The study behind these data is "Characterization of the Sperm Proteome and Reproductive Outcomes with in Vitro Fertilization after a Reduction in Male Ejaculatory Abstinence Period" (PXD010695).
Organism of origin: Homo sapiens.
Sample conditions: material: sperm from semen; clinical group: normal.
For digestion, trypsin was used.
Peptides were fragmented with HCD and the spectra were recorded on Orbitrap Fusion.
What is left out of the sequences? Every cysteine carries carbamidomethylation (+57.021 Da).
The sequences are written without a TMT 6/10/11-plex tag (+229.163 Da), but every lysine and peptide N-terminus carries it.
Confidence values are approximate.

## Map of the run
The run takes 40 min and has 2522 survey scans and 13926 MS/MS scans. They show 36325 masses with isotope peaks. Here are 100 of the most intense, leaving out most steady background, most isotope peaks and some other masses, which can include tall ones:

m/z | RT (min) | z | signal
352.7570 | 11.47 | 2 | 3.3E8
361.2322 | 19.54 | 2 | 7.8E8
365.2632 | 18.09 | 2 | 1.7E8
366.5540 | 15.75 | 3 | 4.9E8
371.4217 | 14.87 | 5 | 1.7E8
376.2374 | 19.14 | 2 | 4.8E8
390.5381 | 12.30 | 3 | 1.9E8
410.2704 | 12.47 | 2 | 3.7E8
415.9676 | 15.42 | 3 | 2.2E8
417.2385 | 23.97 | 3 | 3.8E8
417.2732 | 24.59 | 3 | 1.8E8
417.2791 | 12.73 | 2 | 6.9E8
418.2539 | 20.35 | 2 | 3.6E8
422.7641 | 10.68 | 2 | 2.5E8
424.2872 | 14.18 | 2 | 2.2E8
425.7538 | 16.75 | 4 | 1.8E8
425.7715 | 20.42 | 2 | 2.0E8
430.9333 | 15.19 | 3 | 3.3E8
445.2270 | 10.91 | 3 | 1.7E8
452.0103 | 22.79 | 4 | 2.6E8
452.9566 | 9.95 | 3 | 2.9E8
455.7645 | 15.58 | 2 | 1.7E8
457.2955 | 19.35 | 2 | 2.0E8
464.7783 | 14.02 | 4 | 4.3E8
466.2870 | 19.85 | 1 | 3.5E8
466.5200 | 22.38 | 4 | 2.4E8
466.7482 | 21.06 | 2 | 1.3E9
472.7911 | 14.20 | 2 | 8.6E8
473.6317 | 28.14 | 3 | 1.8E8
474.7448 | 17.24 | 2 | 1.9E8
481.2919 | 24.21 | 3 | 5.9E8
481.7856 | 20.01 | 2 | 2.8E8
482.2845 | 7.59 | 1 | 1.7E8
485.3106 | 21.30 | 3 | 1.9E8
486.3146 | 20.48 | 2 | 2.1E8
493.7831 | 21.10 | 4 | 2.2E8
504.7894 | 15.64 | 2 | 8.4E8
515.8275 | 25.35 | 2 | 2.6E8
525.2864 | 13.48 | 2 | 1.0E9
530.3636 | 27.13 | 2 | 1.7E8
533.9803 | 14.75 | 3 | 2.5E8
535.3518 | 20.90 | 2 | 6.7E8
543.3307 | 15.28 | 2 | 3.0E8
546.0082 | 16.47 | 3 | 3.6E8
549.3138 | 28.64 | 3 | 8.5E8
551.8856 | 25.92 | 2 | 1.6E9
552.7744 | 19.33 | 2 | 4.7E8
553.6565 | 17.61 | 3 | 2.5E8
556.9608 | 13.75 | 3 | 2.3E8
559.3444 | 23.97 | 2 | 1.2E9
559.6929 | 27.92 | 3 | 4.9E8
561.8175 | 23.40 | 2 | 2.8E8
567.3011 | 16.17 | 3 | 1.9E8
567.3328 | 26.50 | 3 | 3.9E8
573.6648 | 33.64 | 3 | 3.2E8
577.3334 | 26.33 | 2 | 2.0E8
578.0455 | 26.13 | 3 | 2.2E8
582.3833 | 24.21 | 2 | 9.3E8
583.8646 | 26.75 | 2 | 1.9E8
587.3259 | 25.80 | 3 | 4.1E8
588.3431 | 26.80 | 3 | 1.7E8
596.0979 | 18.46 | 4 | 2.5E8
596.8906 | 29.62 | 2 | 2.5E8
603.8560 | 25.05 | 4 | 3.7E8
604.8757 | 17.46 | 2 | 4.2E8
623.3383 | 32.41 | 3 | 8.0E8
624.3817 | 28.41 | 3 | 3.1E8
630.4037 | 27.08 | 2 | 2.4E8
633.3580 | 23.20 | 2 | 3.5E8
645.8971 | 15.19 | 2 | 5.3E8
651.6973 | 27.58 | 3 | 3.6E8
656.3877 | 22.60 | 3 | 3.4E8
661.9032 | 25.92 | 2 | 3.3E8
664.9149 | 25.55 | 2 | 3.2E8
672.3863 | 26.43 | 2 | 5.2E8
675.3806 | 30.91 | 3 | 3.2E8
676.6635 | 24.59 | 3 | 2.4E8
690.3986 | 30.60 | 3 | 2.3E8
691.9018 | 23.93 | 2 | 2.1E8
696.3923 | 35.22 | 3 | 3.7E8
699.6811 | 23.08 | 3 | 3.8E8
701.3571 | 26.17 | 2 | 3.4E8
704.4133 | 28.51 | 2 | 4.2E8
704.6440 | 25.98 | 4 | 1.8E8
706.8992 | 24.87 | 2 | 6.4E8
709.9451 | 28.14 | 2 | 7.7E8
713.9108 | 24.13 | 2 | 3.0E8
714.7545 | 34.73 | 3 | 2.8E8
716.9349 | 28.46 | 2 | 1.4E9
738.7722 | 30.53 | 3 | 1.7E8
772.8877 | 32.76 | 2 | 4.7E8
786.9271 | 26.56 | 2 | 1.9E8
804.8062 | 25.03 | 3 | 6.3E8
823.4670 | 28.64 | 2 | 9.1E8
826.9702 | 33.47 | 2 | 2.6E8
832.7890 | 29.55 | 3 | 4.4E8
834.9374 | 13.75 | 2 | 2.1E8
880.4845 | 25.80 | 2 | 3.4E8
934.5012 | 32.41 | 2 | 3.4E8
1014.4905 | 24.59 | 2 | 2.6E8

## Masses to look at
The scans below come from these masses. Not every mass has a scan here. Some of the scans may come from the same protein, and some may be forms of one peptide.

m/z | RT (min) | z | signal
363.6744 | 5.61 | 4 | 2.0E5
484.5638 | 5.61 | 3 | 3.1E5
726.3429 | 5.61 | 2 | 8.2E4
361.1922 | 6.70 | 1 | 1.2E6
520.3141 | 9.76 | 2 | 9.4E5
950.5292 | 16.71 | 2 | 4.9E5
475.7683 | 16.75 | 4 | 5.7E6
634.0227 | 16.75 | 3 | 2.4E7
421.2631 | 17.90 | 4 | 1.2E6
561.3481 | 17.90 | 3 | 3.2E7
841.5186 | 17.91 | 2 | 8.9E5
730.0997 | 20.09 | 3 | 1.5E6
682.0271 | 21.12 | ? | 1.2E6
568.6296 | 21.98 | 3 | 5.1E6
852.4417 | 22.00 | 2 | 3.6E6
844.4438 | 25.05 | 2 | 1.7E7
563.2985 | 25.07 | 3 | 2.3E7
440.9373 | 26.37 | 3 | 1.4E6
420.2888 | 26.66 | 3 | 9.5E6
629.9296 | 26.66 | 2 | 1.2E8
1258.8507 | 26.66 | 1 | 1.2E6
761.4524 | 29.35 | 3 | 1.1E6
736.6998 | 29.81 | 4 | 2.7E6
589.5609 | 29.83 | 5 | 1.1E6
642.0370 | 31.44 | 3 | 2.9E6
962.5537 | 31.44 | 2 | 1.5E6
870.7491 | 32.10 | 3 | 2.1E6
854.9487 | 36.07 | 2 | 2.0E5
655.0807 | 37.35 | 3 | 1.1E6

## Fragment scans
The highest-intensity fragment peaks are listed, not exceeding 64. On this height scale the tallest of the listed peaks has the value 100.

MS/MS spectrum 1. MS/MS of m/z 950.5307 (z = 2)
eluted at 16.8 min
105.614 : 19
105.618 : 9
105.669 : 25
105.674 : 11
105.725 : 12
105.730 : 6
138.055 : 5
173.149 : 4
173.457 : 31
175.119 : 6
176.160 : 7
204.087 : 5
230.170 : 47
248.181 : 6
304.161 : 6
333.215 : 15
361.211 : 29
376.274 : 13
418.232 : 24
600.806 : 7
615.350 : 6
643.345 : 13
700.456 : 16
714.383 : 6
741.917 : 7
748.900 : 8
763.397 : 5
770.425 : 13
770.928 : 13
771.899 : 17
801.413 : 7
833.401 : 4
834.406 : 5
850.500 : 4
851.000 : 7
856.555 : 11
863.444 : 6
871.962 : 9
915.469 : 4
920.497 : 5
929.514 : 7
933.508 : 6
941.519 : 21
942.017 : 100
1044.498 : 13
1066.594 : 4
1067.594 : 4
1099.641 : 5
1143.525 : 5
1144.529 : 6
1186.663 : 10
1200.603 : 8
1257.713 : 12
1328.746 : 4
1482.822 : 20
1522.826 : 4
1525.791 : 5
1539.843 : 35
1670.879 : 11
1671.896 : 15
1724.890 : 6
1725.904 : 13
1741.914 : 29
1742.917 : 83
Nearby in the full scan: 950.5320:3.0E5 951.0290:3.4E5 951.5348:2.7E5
Fragment assignments: 376.274 y1, 700.456 y4, 856.555 y5, 1099.641 y8, 1186.663 y9, 1257.713 y10, 1328.746 y11, 1482.822 y13, 741.917 y13++, 1539.843 y14, 770.425 y14++, 361.211 b1, 418.232 b2, 643.345 b5, 714.383 b6, 801.413 b7, 1044.498 b10, 1200.603 b11, 600.806 b11++, 1522.826 y14-NH3, 333.215 a1, 615.350 a5, 941.519 p-H2O++, 942.017 p-NH3++, 230.170 intact tag, 770.928 y14++ iso1
Top hit: MGPGAASGGERPNLK 99%

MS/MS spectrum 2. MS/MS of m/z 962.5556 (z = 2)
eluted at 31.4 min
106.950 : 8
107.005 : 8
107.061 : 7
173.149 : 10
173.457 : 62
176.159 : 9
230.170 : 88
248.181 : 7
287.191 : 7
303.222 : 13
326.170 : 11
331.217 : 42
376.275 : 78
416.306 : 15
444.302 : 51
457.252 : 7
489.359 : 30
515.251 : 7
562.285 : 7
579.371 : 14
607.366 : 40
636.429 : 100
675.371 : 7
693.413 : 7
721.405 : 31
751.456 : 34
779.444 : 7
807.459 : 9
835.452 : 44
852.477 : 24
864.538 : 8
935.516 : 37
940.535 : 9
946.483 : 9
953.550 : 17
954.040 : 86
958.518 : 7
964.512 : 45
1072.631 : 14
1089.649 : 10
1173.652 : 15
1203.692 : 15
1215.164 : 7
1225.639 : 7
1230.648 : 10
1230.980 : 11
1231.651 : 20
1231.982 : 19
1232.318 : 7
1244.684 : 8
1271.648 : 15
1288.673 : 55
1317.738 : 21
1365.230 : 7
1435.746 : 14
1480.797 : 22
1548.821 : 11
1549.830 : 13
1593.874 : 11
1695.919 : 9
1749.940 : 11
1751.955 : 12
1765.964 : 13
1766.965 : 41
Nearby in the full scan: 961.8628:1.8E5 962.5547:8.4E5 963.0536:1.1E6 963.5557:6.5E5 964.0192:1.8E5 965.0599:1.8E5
Fragment assignments: 376.275 y1, 489.359 y2, 636.429 y3, 751.456 y4, 864.538 y5, 1089.649 y7, 1203.692 y8, 1317.738 y9, 1480.797 y10, 1593.874 y11, 331.217 b1, 444.302 b2, 607.366 b3, 721.405 b4, 835.452 b5, 1173.652 b8, 1288.673 b9, 1435.746 b10, 1548.821 b11, 1072.631 y7-NH3, 946.483 b6-NH3, 1271.648 b9-NH3, 303.222 a1, 416.306 a2, 579.371 a3, 693.413 a4, 807.459 a5, 953.550 p-H2O++, 954.040 p-NH3++, 326.170 internal PID, 230.170 intact tag, 1549.830 b11 iso1
Top hit: TLYNNQPIDFLK 99%

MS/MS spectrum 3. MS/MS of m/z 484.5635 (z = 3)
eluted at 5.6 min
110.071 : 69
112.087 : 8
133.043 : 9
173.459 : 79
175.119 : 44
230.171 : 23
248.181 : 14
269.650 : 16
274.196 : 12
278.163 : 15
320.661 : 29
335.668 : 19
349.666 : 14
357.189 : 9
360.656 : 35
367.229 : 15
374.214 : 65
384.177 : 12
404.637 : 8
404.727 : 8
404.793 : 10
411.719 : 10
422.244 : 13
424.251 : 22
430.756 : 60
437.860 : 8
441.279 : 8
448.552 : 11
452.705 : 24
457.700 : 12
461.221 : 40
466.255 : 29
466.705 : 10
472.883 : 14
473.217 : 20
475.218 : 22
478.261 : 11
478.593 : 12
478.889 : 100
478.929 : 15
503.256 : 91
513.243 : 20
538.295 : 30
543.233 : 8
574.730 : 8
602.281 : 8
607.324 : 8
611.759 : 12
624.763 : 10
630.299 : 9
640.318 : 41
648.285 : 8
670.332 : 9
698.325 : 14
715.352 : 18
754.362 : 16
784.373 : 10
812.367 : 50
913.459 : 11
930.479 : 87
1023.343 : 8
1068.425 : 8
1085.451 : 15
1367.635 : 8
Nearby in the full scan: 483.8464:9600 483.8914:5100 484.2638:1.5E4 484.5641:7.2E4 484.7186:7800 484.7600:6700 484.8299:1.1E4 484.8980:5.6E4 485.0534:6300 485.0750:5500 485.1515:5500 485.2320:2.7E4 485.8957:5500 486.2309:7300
Fragment assignments: 175.119 y1, 374.214 y3, 503.256 y4, 640.318 y5, 320.661 y5++, 754.362 y6, 457.700 y7++, 1085.451 y9, 543.233 y9++, 367.229 b1, 424.251 b2, 538.295 b3, 269.650 b3++, 698.325 b4, 349.666 b4++, 812.367 b5, 475.218 b6++, 357.189 y3-NH3, 1068.425 y9-NH3, 466.705 b6-NH3++, 670.332 a4, 784.373 a5, 478.889 p-NH3+++, 110.071 Imm-H, 112.087 Imm-R-NH3, 133.043 Imm-C(cam), 230.171 intact tag
Top hit: HGNCNHEAQR 99%

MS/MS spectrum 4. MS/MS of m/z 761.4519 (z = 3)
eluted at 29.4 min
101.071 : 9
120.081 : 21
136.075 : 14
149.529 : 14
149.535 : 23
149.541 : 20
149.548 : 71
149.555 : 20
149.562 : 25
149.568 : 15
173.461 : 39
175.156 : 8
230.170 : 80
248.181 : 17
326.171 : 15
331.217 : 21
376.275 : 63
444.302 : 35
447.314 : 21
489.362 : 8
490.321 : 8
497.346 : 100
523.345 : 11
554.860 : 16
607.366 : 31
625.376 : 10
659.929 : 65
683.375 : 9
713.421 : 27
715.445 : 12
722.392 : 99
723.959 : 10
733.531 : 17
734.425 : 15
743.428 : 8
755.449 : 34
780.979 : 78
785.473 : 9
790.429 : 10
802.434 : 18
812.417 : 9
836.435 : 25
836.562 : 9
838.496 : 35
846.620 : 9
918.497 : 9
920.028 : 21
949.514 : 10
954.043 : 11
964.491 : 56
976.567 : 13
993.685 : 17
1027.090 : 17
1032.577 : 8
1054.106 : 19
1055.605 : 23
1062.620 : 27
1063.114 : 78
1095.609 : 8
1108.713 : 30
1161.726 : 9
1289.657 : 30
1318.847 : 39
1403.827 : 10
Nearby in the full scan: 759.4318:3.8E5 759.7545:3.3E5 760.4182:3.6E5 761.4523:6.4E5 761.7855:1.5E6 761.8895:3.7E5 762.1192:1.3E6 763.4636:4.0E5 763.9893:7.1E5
Relative to scan 2, the neutral mass is about 358.24 Da heavier. The peaks in common include scan 2's b1, b2, b3 and y1.
Fragment assignments: 376.275 y1, 733.531 y2, 846.620 y3, 993.685 y4, 497.346 y4++, 1108.713 y5, 554.860 y5++, 1318.847 y7, 659.929 y7++, 723.959 y8++, 780.979 y9++, 838.496 y10++, 920.028 y11++, 976.567 y12++, 331.217 b1, 444.302 b2, 607.366 b3, 722.392 b4, 836.435 b5, 964.491 b6, 1289.657 b9, 954.043 b12++, 715.445 y8-NH3++, 755.449 p-H2O+++, 326.171 internal PID, 101.071 Imm-Q, 120.081 Imm-F, 136.075 Imm-Y, 230.170 intact tag
Top hit: TLYN(deam)NQPIDFLKK 99%

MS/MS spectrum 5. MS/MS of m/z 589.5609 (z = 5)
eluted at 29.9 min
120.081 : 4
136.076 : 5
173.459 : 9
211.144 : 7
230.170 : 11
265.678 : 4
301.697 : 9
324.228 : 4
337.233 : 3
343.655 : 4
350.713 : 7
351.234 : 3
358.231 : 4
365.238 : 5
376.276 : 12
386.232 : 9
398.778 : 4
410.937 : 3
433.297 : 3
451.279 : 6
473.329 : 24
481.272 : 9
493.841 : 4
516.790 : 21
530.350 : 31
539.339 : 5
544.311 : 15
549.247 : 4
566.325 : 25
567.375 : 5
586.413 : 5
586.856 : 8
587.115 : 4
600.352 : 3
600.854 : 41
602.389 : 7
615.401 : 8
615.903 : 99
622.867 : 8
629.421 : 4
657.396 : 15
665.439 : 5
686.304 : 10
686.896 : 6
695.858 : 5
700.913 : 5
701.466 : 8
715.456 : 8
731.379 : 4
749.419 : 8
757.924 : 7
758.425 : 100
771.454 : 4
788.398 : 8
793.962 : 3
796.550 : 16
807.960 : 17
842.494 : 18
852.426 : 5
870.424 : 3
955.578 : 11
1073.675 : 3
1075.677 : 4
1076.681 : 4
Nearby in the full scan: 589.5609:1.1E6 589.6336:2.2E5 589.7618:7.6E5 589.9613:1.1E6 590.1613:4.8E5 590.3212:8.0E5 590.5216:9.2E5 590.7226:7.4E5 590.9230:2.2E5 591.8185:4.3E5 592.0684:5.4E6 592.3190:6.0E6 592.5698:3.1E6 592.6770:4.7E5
Fragment assignments: 376.276 y1, 433.297 y2, 530.350 y3, 265.678 y3++, 629.421 y4, 493.841 y5++, 567.375 y6++, 615.903 y7++, 410.937 y7+++, 665.439 y8++, 451.279 b4++, 544.311 b6++, 600.854 b7++, 657.396 b8++, 700.913 b9++, 758.425 b10++, 807.960 b11++, 749.419 b10-H2O++, 602.389 internal PFK, 120.081 Imm-F, 230.170 intact tag
Top hit: KAQDEGLLSDVVPFKVPGK 99%

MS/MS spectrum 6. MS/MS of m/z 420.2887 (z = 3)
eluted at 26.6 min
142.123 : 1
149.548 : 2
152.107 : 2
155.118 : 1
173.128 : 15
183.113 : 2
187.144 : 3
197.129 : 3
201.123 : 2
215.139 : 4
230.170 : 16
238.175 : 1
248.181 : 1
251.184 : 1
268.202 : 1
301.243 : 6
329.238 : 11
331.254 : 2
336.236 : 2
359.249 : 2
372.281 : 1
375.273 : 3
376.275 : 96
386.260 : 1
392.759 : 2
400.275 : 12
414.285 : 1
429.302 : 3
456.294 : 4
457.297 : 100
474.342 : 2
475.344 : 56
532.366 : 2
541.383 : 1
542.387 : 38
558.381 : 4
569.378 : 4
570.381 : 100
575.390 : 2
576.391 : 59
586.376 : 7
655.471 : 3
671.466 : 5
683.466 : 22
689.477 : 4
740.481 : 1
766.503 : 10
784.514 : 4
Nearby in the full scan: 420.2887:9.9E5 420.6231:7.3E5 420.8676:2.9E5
Fragment assignments: 376.275 y1, 475.344 y2, 238.175 y2++, 576.391 y3, 689.477 y4, 329.238 b1, 400.275 b2, 457.297 b3, 570.381 b4, 683.466 b5, 784.514 b6, 359.249 y1-NH3, 558.381 y3-H2O, 671.466 y4-H2O, 336.236 y4-H2O++, 766.503 b6-H2O, 301.243 a1, 372.281 a2, 429.302 a3, 542.387 a4, 655.471 a5, 414.285 p-H2O+++, 173.128 internal TV-CO, 183.113 internal TV-H2O, 187.144 internal LT-CO, 197.129 internal LT-H2O, 201.123 internal TV, 215.139 internal LT, 230.170 intact tag
Top hit: VAGILTVK 99%

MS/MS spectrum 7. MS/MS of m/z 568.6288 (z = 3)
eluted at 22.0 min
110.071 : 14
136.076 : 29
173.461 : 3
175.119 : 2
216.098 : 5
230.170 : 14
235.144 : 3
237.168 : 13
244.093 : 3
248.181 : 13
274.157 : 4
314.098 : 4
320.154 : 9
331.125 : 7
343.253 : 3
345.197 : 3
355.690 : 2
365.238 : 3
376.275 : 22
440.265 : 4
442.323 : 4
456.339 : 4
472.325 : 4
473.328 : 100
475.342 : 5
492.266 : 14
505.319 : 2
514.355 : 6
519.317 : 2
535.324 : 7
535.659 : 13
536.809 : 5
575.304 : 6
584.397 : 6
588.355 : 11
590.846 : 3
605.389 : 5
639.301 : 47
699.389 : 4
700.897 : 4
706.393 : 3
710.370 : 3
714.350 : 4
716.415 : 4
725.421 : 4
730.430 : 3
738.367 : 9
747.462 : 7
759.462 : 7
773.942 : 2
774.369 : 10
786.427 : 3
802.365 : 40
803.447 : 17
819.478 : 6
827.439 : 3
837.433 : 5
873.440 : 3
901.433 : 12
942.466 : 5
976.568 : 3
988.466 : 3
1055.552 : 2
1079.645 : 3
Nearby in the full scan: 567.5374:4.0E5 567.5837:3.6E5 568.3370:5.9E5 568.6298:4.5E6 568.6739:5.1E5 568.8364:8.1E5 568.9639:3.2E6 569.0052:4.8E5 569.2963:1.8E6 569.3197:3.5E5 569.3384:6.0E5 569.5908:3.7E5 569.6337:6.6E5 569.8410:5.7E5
Fragment assignments: 376.275 y1, 473.328 y2, 237.168 y2++, 588.355 y3, 716.415 y4, 803.447 y5, 345.197 b1, 492.266 b2, 639.301 b3, 802.365 b4, 901.433 b5, 988.466 b6, 699.389 y4-NH3, 786.427 y5-NH3, 575.304 b3-CH4SO, 738.367 b4-CH4SO, 837.433 b5-CH4SO, 774.369 a4, 873.440 a5, 216.098 internal SQ, 244.093 internal QD, 331.125 internal SQD, 136.076 Imm-Y, 230.170 intact tag
Top hit: DFM(ox)YVSQDPK 99%

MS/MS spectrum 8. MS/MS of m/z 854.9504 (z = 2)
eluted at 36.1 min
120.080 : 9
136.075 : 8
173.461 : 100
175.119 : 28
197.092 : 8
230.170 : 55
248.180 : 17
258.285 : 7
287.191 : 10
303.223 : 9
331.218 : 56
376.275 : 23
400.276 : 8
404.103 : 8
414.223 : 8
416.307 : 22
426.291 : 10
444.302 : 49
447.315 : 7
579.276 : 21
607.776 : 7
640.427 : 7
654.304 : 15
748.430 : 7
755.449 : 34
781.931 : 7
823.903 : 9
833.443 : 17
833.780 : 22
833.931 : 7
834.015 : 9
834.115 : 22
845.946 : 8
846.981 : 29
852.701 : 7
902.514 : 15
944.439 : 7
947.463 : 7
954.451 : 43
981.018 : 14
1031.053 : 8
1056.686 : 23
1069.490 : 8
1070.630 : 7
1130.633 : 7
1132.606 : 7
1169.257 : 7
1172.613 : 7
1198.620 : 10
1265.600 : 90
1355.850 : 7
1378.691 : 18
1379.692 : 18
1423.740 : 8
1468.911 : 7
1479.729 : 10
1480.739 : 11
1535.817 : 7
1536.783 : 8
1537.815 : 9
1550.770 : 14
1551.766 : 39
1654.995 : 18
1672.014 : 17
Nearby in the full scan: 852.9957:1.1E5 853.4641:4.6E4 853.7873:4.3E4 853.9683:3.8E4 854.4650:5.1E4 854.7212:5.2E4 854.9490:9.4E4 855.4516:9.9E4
Fragment assignments: 175.119 y1, 579.276 y4, 954.451 y7, 1069.490 y8, 1265.600 y10, 1378.691 y11, 331.218 b1, 444.302 b2, 640.427 b4, 755.449 b5, 902.514 b6, 1130.633 b8, 426.291 b2-H2O, 303.223 a1, 416.307 a2, 845.946 p-H2O++, 120.080 Imm-F, 230.170 intact tag, 1379.692 y11 iso1
Top hit: TLPVDFVECLMR 99%

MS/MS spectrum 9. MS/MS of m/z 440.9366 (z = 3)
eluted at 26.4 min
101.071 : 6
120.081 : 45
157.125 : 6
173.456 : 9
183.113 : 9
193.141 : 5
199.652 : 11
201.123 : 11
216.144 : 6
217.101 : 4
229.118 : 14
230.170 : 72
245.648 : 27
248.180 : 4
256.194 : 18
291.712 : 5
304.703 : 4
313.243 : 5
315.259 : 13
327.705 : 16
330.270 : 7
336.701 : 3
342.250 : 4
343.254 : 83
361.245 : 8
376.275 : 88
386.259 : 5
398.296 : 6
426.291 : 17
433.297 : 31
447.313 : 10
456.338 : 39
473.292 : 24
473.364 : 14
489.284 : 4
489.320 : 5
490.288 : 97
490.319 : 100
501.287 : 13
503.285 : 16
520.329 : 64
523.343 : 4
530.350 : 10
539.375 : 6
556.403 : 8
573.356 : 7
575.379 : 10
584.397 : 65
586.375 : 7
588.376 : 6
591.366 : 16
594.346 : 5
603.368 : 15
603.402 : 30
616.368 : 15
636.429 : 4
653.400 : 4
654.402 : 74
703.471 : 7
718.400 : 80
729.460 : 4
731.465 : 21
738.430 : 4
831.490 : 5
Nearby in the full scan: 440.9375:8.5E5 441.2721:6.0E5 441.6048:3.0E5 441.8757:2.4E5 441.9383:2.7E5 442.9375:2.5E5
Fragment assignments: 376.275 y1, 490.319 y2, 603.402 y3, 343.254 b1, 490.288 b2, 603.368 b3, 718.400 b4, 831.490 b5, 473.292 y2-NH3, 586.375 y3-NH3, 426.291 b2-CH4SO, 539.375 b3-CH4SO, 654.402 b4-CH4SO, 315.259 a1, 575.379 a3, 201.123 internal LD-CO, 229.118 internal LD, 230.170 intact tag
Top hit: LM(ox)LDLNK 99%
Another precursor seems to contribute: IIQFASGK (3+, m/z 441.28): 433.297 y2, 456.338 b2, 520.329 y3, 584.397 b3, 591.366 y4, 731.465 b4, 738.430 y5

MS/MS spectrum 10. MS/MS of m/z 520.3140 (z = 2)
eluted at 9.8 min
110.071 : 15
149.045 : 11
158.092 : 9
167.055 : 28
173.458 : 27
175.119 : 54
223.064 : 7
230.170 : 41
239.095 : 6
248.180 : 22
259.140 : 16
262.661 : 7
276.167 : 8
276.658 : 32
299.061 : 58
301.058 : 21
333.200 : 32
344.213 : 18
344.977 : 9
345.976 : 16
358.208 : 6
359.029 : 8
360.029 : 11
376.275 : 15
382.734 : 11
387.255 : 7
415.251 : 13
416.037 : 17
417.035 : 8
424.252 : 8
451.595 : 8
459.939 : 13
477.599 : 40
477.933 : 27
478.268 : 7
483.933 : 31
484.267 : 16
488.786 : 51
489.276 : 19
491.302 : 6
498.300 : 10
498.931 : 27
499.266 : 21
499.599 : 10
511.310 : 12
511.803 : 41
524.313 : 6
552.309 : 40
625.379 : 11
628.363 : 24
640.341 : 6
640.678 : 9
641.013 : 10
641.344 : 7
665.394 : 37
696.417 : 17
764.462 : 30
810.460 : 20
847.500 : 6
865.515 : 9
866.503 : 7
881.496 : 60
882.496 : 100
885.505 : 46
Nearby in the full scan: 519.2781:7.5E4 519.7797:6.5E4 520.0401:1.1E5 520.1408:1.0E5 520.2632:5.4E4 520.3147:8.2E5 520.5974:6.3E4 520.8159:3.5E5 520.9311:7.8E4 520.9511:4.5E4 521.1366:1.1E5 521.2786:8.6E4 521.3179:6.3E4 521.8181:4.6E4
Fragment assignments: 175.119 y1, 276.167 y2, 625.379 y5, 696.417 y6, 344.213 b1, 415.251 b2, 552.309 b3, 665.394 b4, 333.200 b4++, 764.462 b5, 382.734 b5++, 865.515 b6, 158.092 y1-NH3, 259.140 y2-NH3, 358.208 y3-NH3, 847.500 b6-H2O, 424.252 b6-H2O++, 387.255 a2, 524.313 a3, 511.310 p-H2O++, 511.803 p-NH3++, 110.071 Imm-H, 230.170 intact tag
Top hit: NAHLVTR 99%

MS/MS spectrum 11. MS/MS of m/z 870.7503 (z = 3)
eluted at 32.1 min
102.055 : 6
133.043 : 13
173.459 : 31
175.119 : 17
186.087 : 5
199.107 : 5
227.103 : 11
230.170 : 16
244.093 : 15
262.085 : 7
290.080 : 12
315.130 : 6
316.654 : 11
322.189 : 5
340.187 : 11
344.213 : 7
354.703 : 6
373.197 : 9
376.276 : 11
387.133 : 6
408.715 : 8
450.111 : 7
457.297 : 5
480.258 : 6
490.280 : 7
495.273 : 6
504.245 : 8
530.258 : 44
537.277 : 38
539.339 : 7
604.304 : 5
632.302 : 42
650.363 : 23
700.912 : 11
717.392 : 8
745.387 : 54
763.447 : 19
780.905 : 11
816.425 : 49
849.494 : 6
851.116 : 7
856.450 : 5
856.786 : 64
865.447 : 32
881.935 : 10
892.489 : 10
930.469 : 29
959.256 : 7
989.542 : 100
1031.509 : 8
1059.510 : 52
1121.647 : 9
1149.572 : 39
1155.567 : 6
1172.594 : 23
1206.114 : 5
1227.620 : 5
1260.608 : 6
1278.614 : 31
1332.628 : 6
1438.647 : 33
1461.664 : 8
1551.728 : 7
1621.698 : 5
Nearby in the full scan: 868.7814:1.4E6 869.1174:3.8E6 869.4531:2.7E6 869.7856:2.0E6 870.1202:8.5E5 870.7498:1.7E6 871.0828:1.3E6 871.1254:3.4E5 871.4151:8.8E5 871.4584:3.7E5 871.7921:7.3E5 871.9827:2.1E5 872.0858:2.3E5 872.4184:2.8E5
Fragment assignments: 175.119 y1, 322.189 y2, 480.258 y4, 537.277 y5, 650.363 y6, 763.447 y7, 892.489 y8, 989.542 y9, 495.273 y9++, 1149.572 y10, 1278.614 y11, 1438.647 y12, 1551.728 y13, 504.245 b2, 632.302 b3, 745.387 b4, 816.425 b5, 930.469 b6, 1059.510 b7, 1172.594 b8, 1332.628 b9, 1461.664 b10, 1621.698 b11, 1260.608 y11-H2O, 1155.567 b8-NH3, 604.304 a3, 717.392 a4, 1031.509 a7, 186.087 internal AN, 199.107 internal PE-CO, 227.103 internal PE, 244.093 internal NE, 262.085 internal CE-CO, 290.080 internal CE, 315.130 internal ANE, 340.187 internal PEL, 387.133 internal ECP, 450.111 internal CEC, 102.055 Imm-E, 133.043 Imm-C(cam), 230.170 intact tag
Top hit: CNQIANELCECPELLGSAFR 99%

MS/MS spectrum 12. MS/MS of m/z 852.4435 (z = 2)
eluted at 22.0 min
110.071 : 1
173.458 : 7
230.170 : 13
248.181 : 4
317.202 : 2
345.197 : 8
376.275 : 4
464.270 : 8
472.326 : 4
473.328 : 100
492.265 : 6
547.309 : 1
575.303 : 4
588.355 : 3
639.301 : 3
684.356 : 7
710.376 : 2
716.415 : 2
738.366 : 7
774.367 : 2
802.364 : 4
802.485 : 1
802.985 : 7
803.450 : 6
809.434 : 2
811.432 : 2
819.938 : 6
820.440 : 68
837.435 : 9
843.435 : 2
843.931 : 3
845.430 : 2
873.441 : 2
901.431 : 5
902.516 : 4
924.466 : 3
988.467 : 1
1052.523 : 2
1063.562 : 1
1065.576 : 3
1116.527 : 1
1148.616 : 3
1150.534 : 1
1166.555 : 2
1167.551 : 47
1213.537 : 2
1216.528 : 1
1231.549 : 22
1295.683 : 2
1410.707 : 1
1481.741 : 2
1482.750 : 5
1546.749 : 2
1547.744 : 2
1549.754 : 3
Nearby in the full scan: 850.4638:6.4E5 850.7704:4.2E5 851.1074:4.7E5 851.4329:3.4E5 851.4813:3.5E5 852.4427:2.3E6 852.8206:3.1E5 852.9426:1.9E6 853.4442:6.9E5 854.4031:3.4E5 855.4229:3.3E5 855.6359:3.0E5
The same neutral mass as scan 7, at another charge and at about the same time. The peaks in common include that scan's b4, b5, b6, y1, y2, y3, y4 and y5.
Fragment assignments: 376.275 y1, 473.328 y2, 588.355 y3, 716.415 y4, 803.450 y5, 902.516 y6, 1065.576 y7, 345.197 b1, 492.265 b2, 639.301 b3, 802.364 b4, 901.431 b5, 988.467 b6, 1116.527 b7, 1231.549 b8, 1148.616 y8-CH4SO, 1295.683 y9-CH4SO, 575.303 b3-CH4SO, 738.366 b4-CH4SO, 837.435 b5-CH4SO, 924.466 b6-CH4SO, 1052.523 b7-CH4SO, 1167.551 b8-CH4SO, 1213.537 b8-H2O, 317.202 a1, 464.270 a2, 774.367 a4, 873.441 a5, 820.440 p-CH4SO++, 843.435 p-H2O++, 843.931 p-NH3++, 230.170 intact tag
Top hit: DFM(ox)YVSQDPK 99%

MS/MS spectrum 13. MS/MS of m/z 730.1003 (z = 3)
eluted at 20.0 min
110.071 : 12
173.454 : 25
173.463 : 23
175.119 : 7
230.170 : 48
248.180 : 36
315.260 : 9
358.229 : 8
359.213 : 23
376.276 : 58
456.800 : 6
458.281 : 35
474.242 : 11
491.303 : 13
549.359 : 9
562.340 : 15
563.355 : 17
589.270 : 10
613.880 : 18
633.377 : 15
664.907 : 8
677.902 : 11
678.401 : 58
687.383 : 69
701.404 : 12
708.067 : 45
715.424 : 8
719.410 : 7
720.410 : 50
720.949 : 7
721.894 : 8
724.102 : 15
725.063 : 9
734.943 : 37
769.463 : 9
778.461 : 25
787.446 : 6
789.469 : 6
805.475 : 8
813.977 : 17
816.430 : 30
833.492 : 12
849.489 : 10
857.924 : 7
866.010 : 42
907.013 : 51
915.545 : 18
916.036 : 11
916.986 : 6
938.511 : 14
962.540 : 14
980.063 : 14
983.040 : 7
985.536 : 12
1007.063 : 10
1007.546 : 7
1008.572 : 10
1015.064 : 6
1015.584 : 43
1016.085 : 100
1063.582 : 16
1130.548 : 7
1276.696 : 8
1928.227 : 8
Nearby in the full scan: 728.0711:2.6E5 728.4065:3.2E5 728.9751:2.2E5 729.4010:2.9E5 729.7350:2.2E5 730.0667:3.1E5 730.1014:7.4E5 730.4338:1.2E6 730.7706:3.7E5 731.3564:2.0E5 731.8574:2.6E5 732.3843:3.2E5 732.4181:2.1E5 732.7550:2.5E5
Fragment assignments: 376.276 y1, 491.303 y2, 562.340 y3, 633.377 y4, 720.410 y5, 833.492 y6, 962.540 y7, 1063.582 y8, 1276.696 y11, 866.010 y13++, 915.545 y14++, 359.213 b1, 458.281 b2, 456.800 b4++, 563.355 b7++, 613.880 b8++, 678.401 b9++, 734.943 b10++, 778.461 b11++, 813.977 b12++, 849.489 b13++, 907.013 b14++, 724.102 p-H2O+++, 230.170 intact tag
Top hit: EVPKGGVTEISAADK 99%

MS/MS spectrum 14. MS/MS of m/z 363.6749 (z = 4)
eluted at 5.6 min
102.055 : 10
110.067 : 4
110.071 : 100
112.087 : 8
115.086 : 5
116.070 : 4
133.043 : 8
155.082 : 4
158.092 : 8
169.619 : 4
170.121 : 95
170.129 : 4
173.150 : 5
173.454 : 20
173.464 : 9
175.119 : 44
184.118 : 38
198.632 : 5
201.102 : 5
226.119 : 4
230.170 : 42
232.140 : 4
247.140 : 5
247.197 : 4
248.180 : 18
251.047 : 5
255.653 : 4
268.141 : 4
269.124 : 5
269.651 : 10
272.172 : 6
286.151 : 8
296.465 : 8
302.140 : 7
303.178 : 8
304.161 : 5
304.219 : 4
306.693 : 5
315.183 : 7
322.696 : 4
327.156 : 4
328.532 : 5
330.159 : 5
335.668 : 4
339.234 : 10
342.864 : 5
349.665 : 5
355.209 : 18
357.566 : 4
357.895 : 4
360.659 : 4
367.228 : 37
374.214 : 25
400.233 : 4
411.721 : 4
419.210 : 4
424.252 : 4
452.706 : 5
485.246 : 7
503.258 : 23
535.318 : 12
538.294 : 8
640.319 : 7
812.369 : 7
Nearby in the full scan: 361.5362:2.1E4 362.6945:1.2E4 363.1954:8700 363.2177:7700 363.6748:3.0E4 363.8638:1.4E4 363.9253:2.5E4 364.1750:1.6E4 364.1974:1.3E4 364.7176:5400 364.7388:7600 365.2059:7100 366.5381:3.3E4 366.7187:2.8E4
Same neutral mass as scan 3, at another charge and at about the same time. Shared peaks include scan 3's b3, b3++, b4++, b5, y1, y3, y4 and y5.
Fragment assignments: 175.119 y1, 303.178 y2, 374.214 y3, 503.258 y4, 640.319 y5, 367.228 b1, 184.118 b1++, 424.252 b2, 538.294 b3, 269.651 b3++, 349.665 b4++, 812.369 b5, 158.092 y1-NH3, 286.151 y2-NH3, 485.246 y4-H2O, 339.234 a1, 102.055 Imm-E, 110.071 Imm-H, 112.087 Imm-R-NH3, 133.043 Imm-C(cam), 230.170 intact tag
Top hit: HGNCNHEAQR 99%

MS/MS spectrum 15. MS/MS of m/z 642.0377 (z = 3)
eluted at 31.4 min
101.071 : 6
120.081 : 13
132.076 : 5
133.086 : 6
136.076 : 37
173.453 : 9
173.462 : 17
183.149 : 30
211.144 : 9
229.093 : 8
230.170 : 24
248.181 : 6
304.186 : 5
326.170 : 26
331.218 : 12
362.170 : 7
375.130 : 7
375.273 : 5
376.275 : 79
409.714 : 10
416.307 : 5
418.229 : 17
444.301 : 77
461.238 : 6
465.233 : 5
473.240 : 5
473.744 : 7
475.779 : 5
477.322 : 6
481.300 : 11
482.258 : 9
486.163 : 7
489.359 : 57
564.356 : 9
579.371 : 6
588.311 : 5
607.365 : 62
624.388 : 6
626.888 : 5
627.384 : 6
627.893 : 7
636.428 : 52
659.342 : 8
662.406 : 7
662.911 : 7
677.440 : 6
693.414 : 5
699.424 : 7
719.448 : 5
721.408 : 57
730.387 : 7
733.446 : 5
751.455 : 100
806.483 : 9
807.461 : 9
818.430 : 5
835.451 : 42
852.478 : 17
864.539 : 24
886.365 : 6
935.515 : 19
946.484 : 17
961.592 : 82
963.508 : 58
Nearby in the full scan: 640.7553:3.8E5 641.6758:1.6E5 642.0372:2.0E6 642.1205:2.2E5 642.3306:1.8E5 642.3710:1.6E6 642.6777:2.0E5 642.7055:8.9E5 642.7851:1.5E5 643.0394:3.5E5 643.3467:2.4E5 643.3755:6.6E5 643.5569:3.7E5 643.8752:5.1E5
Same neutral mass as scan 2, in a different charge state and at about the same time. Recurring here: that scan's b3, b4, b5, y1, y2, y3, y4 and y5.
Fragment assignments: 376.275 y1, 489.359 y2, 636.428 y3, 751.455 y4, 864.539 y5, 961.592 y6, 481.300 y6++, 331.218 b1, 444.301 b2, 607.365 b3, 721.408 b4, 835.451 b5, 963.508 b6, 733.446 y4-H2O, 818.430 b5-NH3, 946.484 b6-NH3, 416.307 a2, 579.371 a3, 693.414 a4, 807.461 a5, 935.515 a6, 183.149 internal PI-CO, 211.144 internal PI, 229.093 internal NN, 326.170 internal PID, 473.240 internal PIDF, 101.071 Imm-Q, 120.081 Imm-F, 136.076 Imm-Y, 230.170 intact tag
Top hit: TLYNNQPIDFLK 99%

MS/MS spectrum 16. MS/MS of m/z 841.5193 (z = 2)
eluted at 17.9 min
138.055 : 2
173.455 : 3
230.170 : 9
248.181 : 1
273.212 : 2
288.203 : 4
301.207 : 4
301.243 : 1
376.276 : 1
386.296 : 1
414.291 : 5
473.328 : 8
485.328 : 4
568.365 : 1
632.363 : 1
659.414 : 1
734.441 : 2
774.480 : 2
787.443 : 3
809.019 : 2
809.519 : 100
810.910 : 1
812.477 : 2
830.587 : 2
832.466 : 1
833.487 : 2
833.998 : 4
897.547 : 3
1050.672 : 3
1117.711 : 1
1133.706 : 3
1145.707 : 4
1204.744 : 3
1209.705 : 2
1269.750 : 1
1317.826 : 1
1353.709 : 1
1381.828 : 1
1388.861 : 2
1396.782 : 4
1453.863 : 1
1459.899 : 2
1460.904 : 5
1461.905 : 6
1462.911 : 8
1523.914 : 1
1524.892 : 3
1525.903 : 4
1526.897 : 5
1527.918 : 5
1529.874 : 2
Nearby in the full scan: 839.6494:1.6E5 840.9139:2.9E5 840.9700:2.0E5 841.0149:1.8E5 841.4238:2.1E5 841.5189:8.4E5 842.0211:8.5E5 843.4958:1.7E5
Fragment assignments: 376.276 y1, 473.328 y2, 830.587 y3, 1050.672 y5, 1381.828 y8, 301.207 b1, 414.291 b2, 485.328 b3, 632.363 b4, 1209.705 b7, 1133.706 y6-CH4SO, 1204.744 y7-CH4SO, 1317.826 y8-CH4SO, 568.365 b4-CH4SO, 1145.707 b7-CH4SO, 273.212 a1, 386.296 a2, 809.519 p-CH4SO++, 230.170 intact tag
Top hit: ALAM(ox)GYKPK 90%

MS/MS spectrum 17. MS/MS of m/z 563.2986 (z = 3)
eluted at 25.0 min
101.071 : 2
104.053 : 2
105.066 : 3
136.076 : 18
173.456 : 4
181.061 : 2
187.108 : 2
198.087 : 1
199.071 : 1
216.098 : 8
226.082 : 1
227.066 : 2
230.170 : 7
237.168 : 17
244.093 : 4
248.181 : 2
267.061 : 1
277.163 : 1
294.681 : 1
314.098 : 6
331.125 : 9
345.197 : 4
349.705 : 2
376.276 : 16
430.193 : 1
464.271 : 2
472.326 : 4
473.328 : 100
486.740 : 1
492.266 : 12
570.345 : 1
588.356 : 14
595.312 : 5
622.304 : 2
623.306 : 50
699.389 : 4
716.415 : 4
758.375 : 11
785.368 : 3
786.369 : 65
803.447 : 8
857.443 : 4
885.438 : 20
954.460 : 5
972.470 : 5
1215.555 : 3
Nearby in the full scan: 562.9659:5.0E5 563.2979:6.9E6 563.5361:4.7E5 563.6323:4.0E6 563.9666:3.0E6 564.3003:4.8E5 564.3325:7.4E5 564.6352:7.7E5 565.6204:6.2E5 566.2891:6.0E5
Relative to scan 7, the neutral mass is about 15.99 Da lighter. The peaks in common include scan 7's b1, b2, y1, y2, y2++, y3, y4 and y5. Moved by the same mass: scan 7's b3 to 623.306, b4 to 786.369, b5 to 885.438, b6 to 972.470.
Fragment assignments: 376.276 y1, 473.328 y2, 237.168 y2++, 588.356 y3, 294.681 y3++, 716.415 y4, 803.447 y5, 345.197 b1, 492.266 b2, 623.306 b3, 786.369 b4, 885.438 b5, 972.470 b6, 1215.555 b8, 570.345 y3-H2O, 699.389 y4-NH3, 349.705 y4-H2O++, 954.460 b6-H2O, 464.271 a2, 595.312 a3, 758.375 a4, 857.443 a5, 187.108 internal VS, 198.087 internal SQ-H2O, 216.098 internal SQ, 244.093 internal QD, 331.125 internal SQD, 430.193 internal VSQD, 101.071 Imm-Q, 104.053 Imm-M, 136.076 Imm-Y, 230.170 intact tag
Top hit: DFMYVSQDPK 99%

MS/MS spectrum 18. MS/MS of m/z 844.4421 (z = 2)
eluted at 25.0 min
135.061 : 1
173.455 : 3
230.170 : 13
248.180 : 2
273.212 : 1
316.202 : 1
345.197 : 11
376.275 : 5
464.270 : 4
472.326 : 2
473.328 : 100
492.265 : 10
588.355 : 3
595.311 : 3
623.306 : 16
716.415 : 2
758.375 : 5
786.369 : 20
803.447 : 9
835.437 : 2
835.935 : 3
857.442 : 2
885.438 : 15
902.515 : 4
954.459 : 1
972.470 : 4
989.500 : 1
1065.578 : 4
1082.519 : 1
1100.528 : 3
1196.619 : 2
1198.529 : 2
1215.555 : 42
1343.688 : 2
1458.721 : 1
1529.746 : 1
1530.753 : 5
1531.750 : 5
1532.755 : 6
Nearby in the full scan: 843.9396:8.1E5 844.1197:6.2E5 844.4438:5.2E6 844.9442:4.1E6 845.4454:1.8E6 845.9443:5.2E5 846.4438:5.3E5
Same neutral mass as scan 17, at another charge and at about the same time. Shared peaks include that scan's b5, b6, b8, y1, y2, y3, y4 and y5.
Fragment assignments: 376.275 y1, 473.328 y2, 588.355 y3, 716.415 y4, 803.447 y5, 902.515 y6, 1065.578 y7, 1196.619 y8, 1343.688 y9, 345.197 b1, 492.265 b2, 623.306 b3, 786.369 b4, 885.438 b5, 972.470 b6, 1100.528 b7, 1215.555 b8, 954.459 b6-H2O, 1082.519 b7-H2O, 1198.529 b8-NH3, 464.270 a2, 595.311 a3, 758.375 a4, 857.442 a5, 835.437 p-H2O++, 835.935 p-NH3++, 230.170 intact tag
Top hit: DFMYVSQDPK 99%

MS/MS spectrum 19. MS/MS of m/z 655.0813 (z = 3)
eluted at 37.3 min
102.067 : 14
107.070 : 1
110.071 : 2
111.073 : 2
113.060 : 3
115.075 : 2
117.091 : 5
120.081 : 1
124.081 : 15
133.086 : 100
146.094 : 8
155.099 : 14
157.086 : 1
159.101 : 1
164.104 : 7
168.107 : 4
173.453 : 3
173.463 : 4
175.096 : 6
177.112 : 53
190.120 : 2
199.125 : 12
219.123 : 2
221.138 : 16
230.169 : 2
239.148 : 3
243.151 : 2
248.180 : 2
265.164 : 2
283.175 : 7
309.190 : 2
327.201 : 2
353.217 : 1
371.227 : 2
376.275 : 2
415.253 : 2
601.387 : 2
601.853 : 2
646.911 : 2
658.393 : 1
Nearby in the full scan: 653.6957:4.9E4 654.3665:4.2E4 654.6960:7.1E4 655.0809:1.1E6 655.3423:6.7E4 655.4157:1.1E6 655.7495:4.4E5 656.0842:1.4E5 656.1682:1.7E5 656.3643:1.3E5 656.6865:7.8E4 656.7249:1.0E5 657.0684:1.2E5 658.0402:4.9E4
Fragment assignments: none made
Top hit: no confident match

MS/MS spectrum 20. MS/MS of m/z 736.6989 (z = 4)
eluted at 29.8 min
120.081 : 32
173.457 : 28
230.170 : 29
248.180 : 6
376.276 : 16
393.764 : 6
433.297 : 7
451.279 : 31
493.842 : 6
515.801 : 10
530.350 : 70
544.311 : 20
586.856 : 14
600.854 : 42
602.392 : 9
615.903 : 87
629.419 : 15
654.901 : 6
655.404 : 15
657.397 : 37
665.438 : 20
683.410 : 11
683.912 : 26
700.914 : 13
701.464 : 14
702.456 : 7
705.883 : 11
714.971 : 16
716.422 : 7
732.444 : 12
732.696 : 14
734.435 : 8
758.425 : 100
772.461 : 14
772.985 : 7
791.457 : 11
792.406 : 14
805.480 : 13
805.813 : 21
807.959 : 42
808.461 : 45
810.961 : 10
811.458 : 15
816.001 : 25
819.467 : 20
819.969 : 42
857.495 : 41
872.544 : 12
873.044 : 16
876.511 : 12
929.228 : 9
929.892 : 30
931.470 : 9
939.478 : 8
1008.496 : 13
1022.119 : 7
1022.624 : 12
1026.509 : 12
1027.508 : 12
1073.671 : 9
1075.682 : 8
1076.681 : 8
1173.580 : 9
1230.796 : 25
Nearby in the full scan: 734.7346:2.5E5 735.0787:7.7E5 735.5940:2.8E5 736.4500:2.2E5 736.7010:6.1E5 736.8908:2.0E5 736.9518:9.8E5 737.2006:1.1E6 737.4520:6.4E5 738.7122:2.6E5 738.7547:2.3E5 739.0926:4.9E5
The same neutral mass as scan 5, at another charge and at about the same time. Shared peaks include that scan's b11++, y1, y2, y3, y4, y5++, y7++ and y8++.
Fragment assignments: 376.276 y1, 433.297 y2, 530.350 y3, 629.419 y4, 493.842 y5++, 1230.796 y7, 615.903 y7++, 665.438 y8++, 714.971 y9++, 816.001 y11++, 872.544 y12++, 1022.119 y15++, 393.764 b3++, 451.279 b4++, 515.801 b5++, 544.311 b6++, 600.854 b7++, 657.397 b8++, 700.914 b9++, 758.425 b10++, 807.959 b11++, 857.495 b12++, 772.461 b15+++, 805.480 b16+++, 732.444 p-NH3++++, 120.081 Imm-F, 230.170 intact tag, 732.696 p-NH3++++ iso1, 805.813 b16+++ iso1, 808.461 b11++ iso1, 873.044 y12++ iso1, 1022.624 y15++ iso1
Top hit: KAQDEGLLSDVVPFKVPGK 99%

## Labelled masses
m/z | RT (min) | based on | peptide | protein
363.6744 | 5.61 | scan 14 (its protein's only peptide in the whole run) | HGNCNHEAQR | WFDC8 (rests on one peptide)
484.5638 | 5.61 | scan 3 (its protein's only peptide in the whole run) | HGNCNHEAQR | WFDC8 (rests on one peptide)
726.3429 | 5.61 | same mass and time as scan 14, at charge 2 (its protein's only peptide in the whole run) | HGNCNHEAQR | WFDC8 (rests on one peptide)
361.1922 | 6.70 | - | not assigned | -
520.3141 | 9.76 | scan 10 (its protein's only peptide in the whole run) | NAHLVTR | ATP9A (rests on one peptide)
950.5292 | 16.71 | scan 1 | MGPGAASGGERPNLK | RAB1B (or a close relative)
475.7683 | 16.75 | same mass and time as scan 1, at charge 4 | MGPGAASGGERPNLK | RAB1B (or a close relative)
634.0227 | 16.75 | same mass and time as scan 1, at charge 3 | MGPGAASGGERPNLK | RAB1B (or a close relative)
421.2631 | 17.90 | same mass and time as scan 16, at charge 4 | ALAM(ox)GYKPK | HADHB
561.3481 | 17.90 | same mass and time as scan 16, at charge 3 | ALAM(ox)GYKPK | HADHB
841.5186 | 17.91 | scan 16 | ALAM(ox)GYKPK | HADHB
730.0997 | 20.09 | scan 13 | EVPKGGVTEISAADK | XPNPEP1
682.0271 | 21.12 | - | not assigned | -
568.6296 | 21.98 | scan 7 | DFM(ox)YVSQDPK | HADHB
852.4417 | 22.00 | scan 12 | DFM(ox)YVSQDPK | HADHB
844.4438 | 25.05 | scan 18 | DFMYVSQDPK | HADHB
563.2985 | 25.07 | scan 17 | DFMYVSQDPK | HADHB
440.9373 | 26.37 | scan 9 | LM(ox)LDLNK | HADHB
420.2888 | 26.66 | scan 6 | VAGILTVK | ACO2
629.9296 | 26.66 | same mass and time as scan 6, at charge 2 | VAGILTVK | ACO2
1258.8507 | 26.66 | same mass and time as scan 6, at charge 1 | VAGILTVK | ACO2
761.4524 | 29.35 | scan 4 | TLYN(deam)NQPIDFLKK | BLMH
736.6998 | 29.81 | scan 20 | KAQDEGLLSDVVPFKVPGK | HADHB
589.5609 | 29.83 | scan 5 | KAQDEGLLSDVVPFKVPGK | HADHB
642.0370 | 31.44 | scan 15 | TLYNNQPIDFLK | BLMH
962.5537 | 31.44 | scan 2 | TLYNNQPIDFLK | BLMH
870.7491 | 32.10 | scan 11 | CNQIANELCECPELLGSAFR | GCLC
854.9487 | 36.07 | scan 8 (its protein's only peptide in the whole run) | TLPVDFVECLMR | FMNL3 (or a close relative) (rests on one peptide)
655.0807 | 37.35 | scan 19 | not assigned | -

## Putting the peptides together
- Scans 2, 4 and 15: 2 peptides of Bleomycin hydrolase (BLMH, Q13867). These scans cover residues 298-310 of its 455 residues.
- Scans 5, 7, 9, 12, 16, 17, 18 and 20: 4 peptides of Trifunctional enzyme subunit beta, mitochondrial (HADHB, P55084). These scans cover residues 182-188, 254-272, 326-334 and 339-348 of its 474 residues.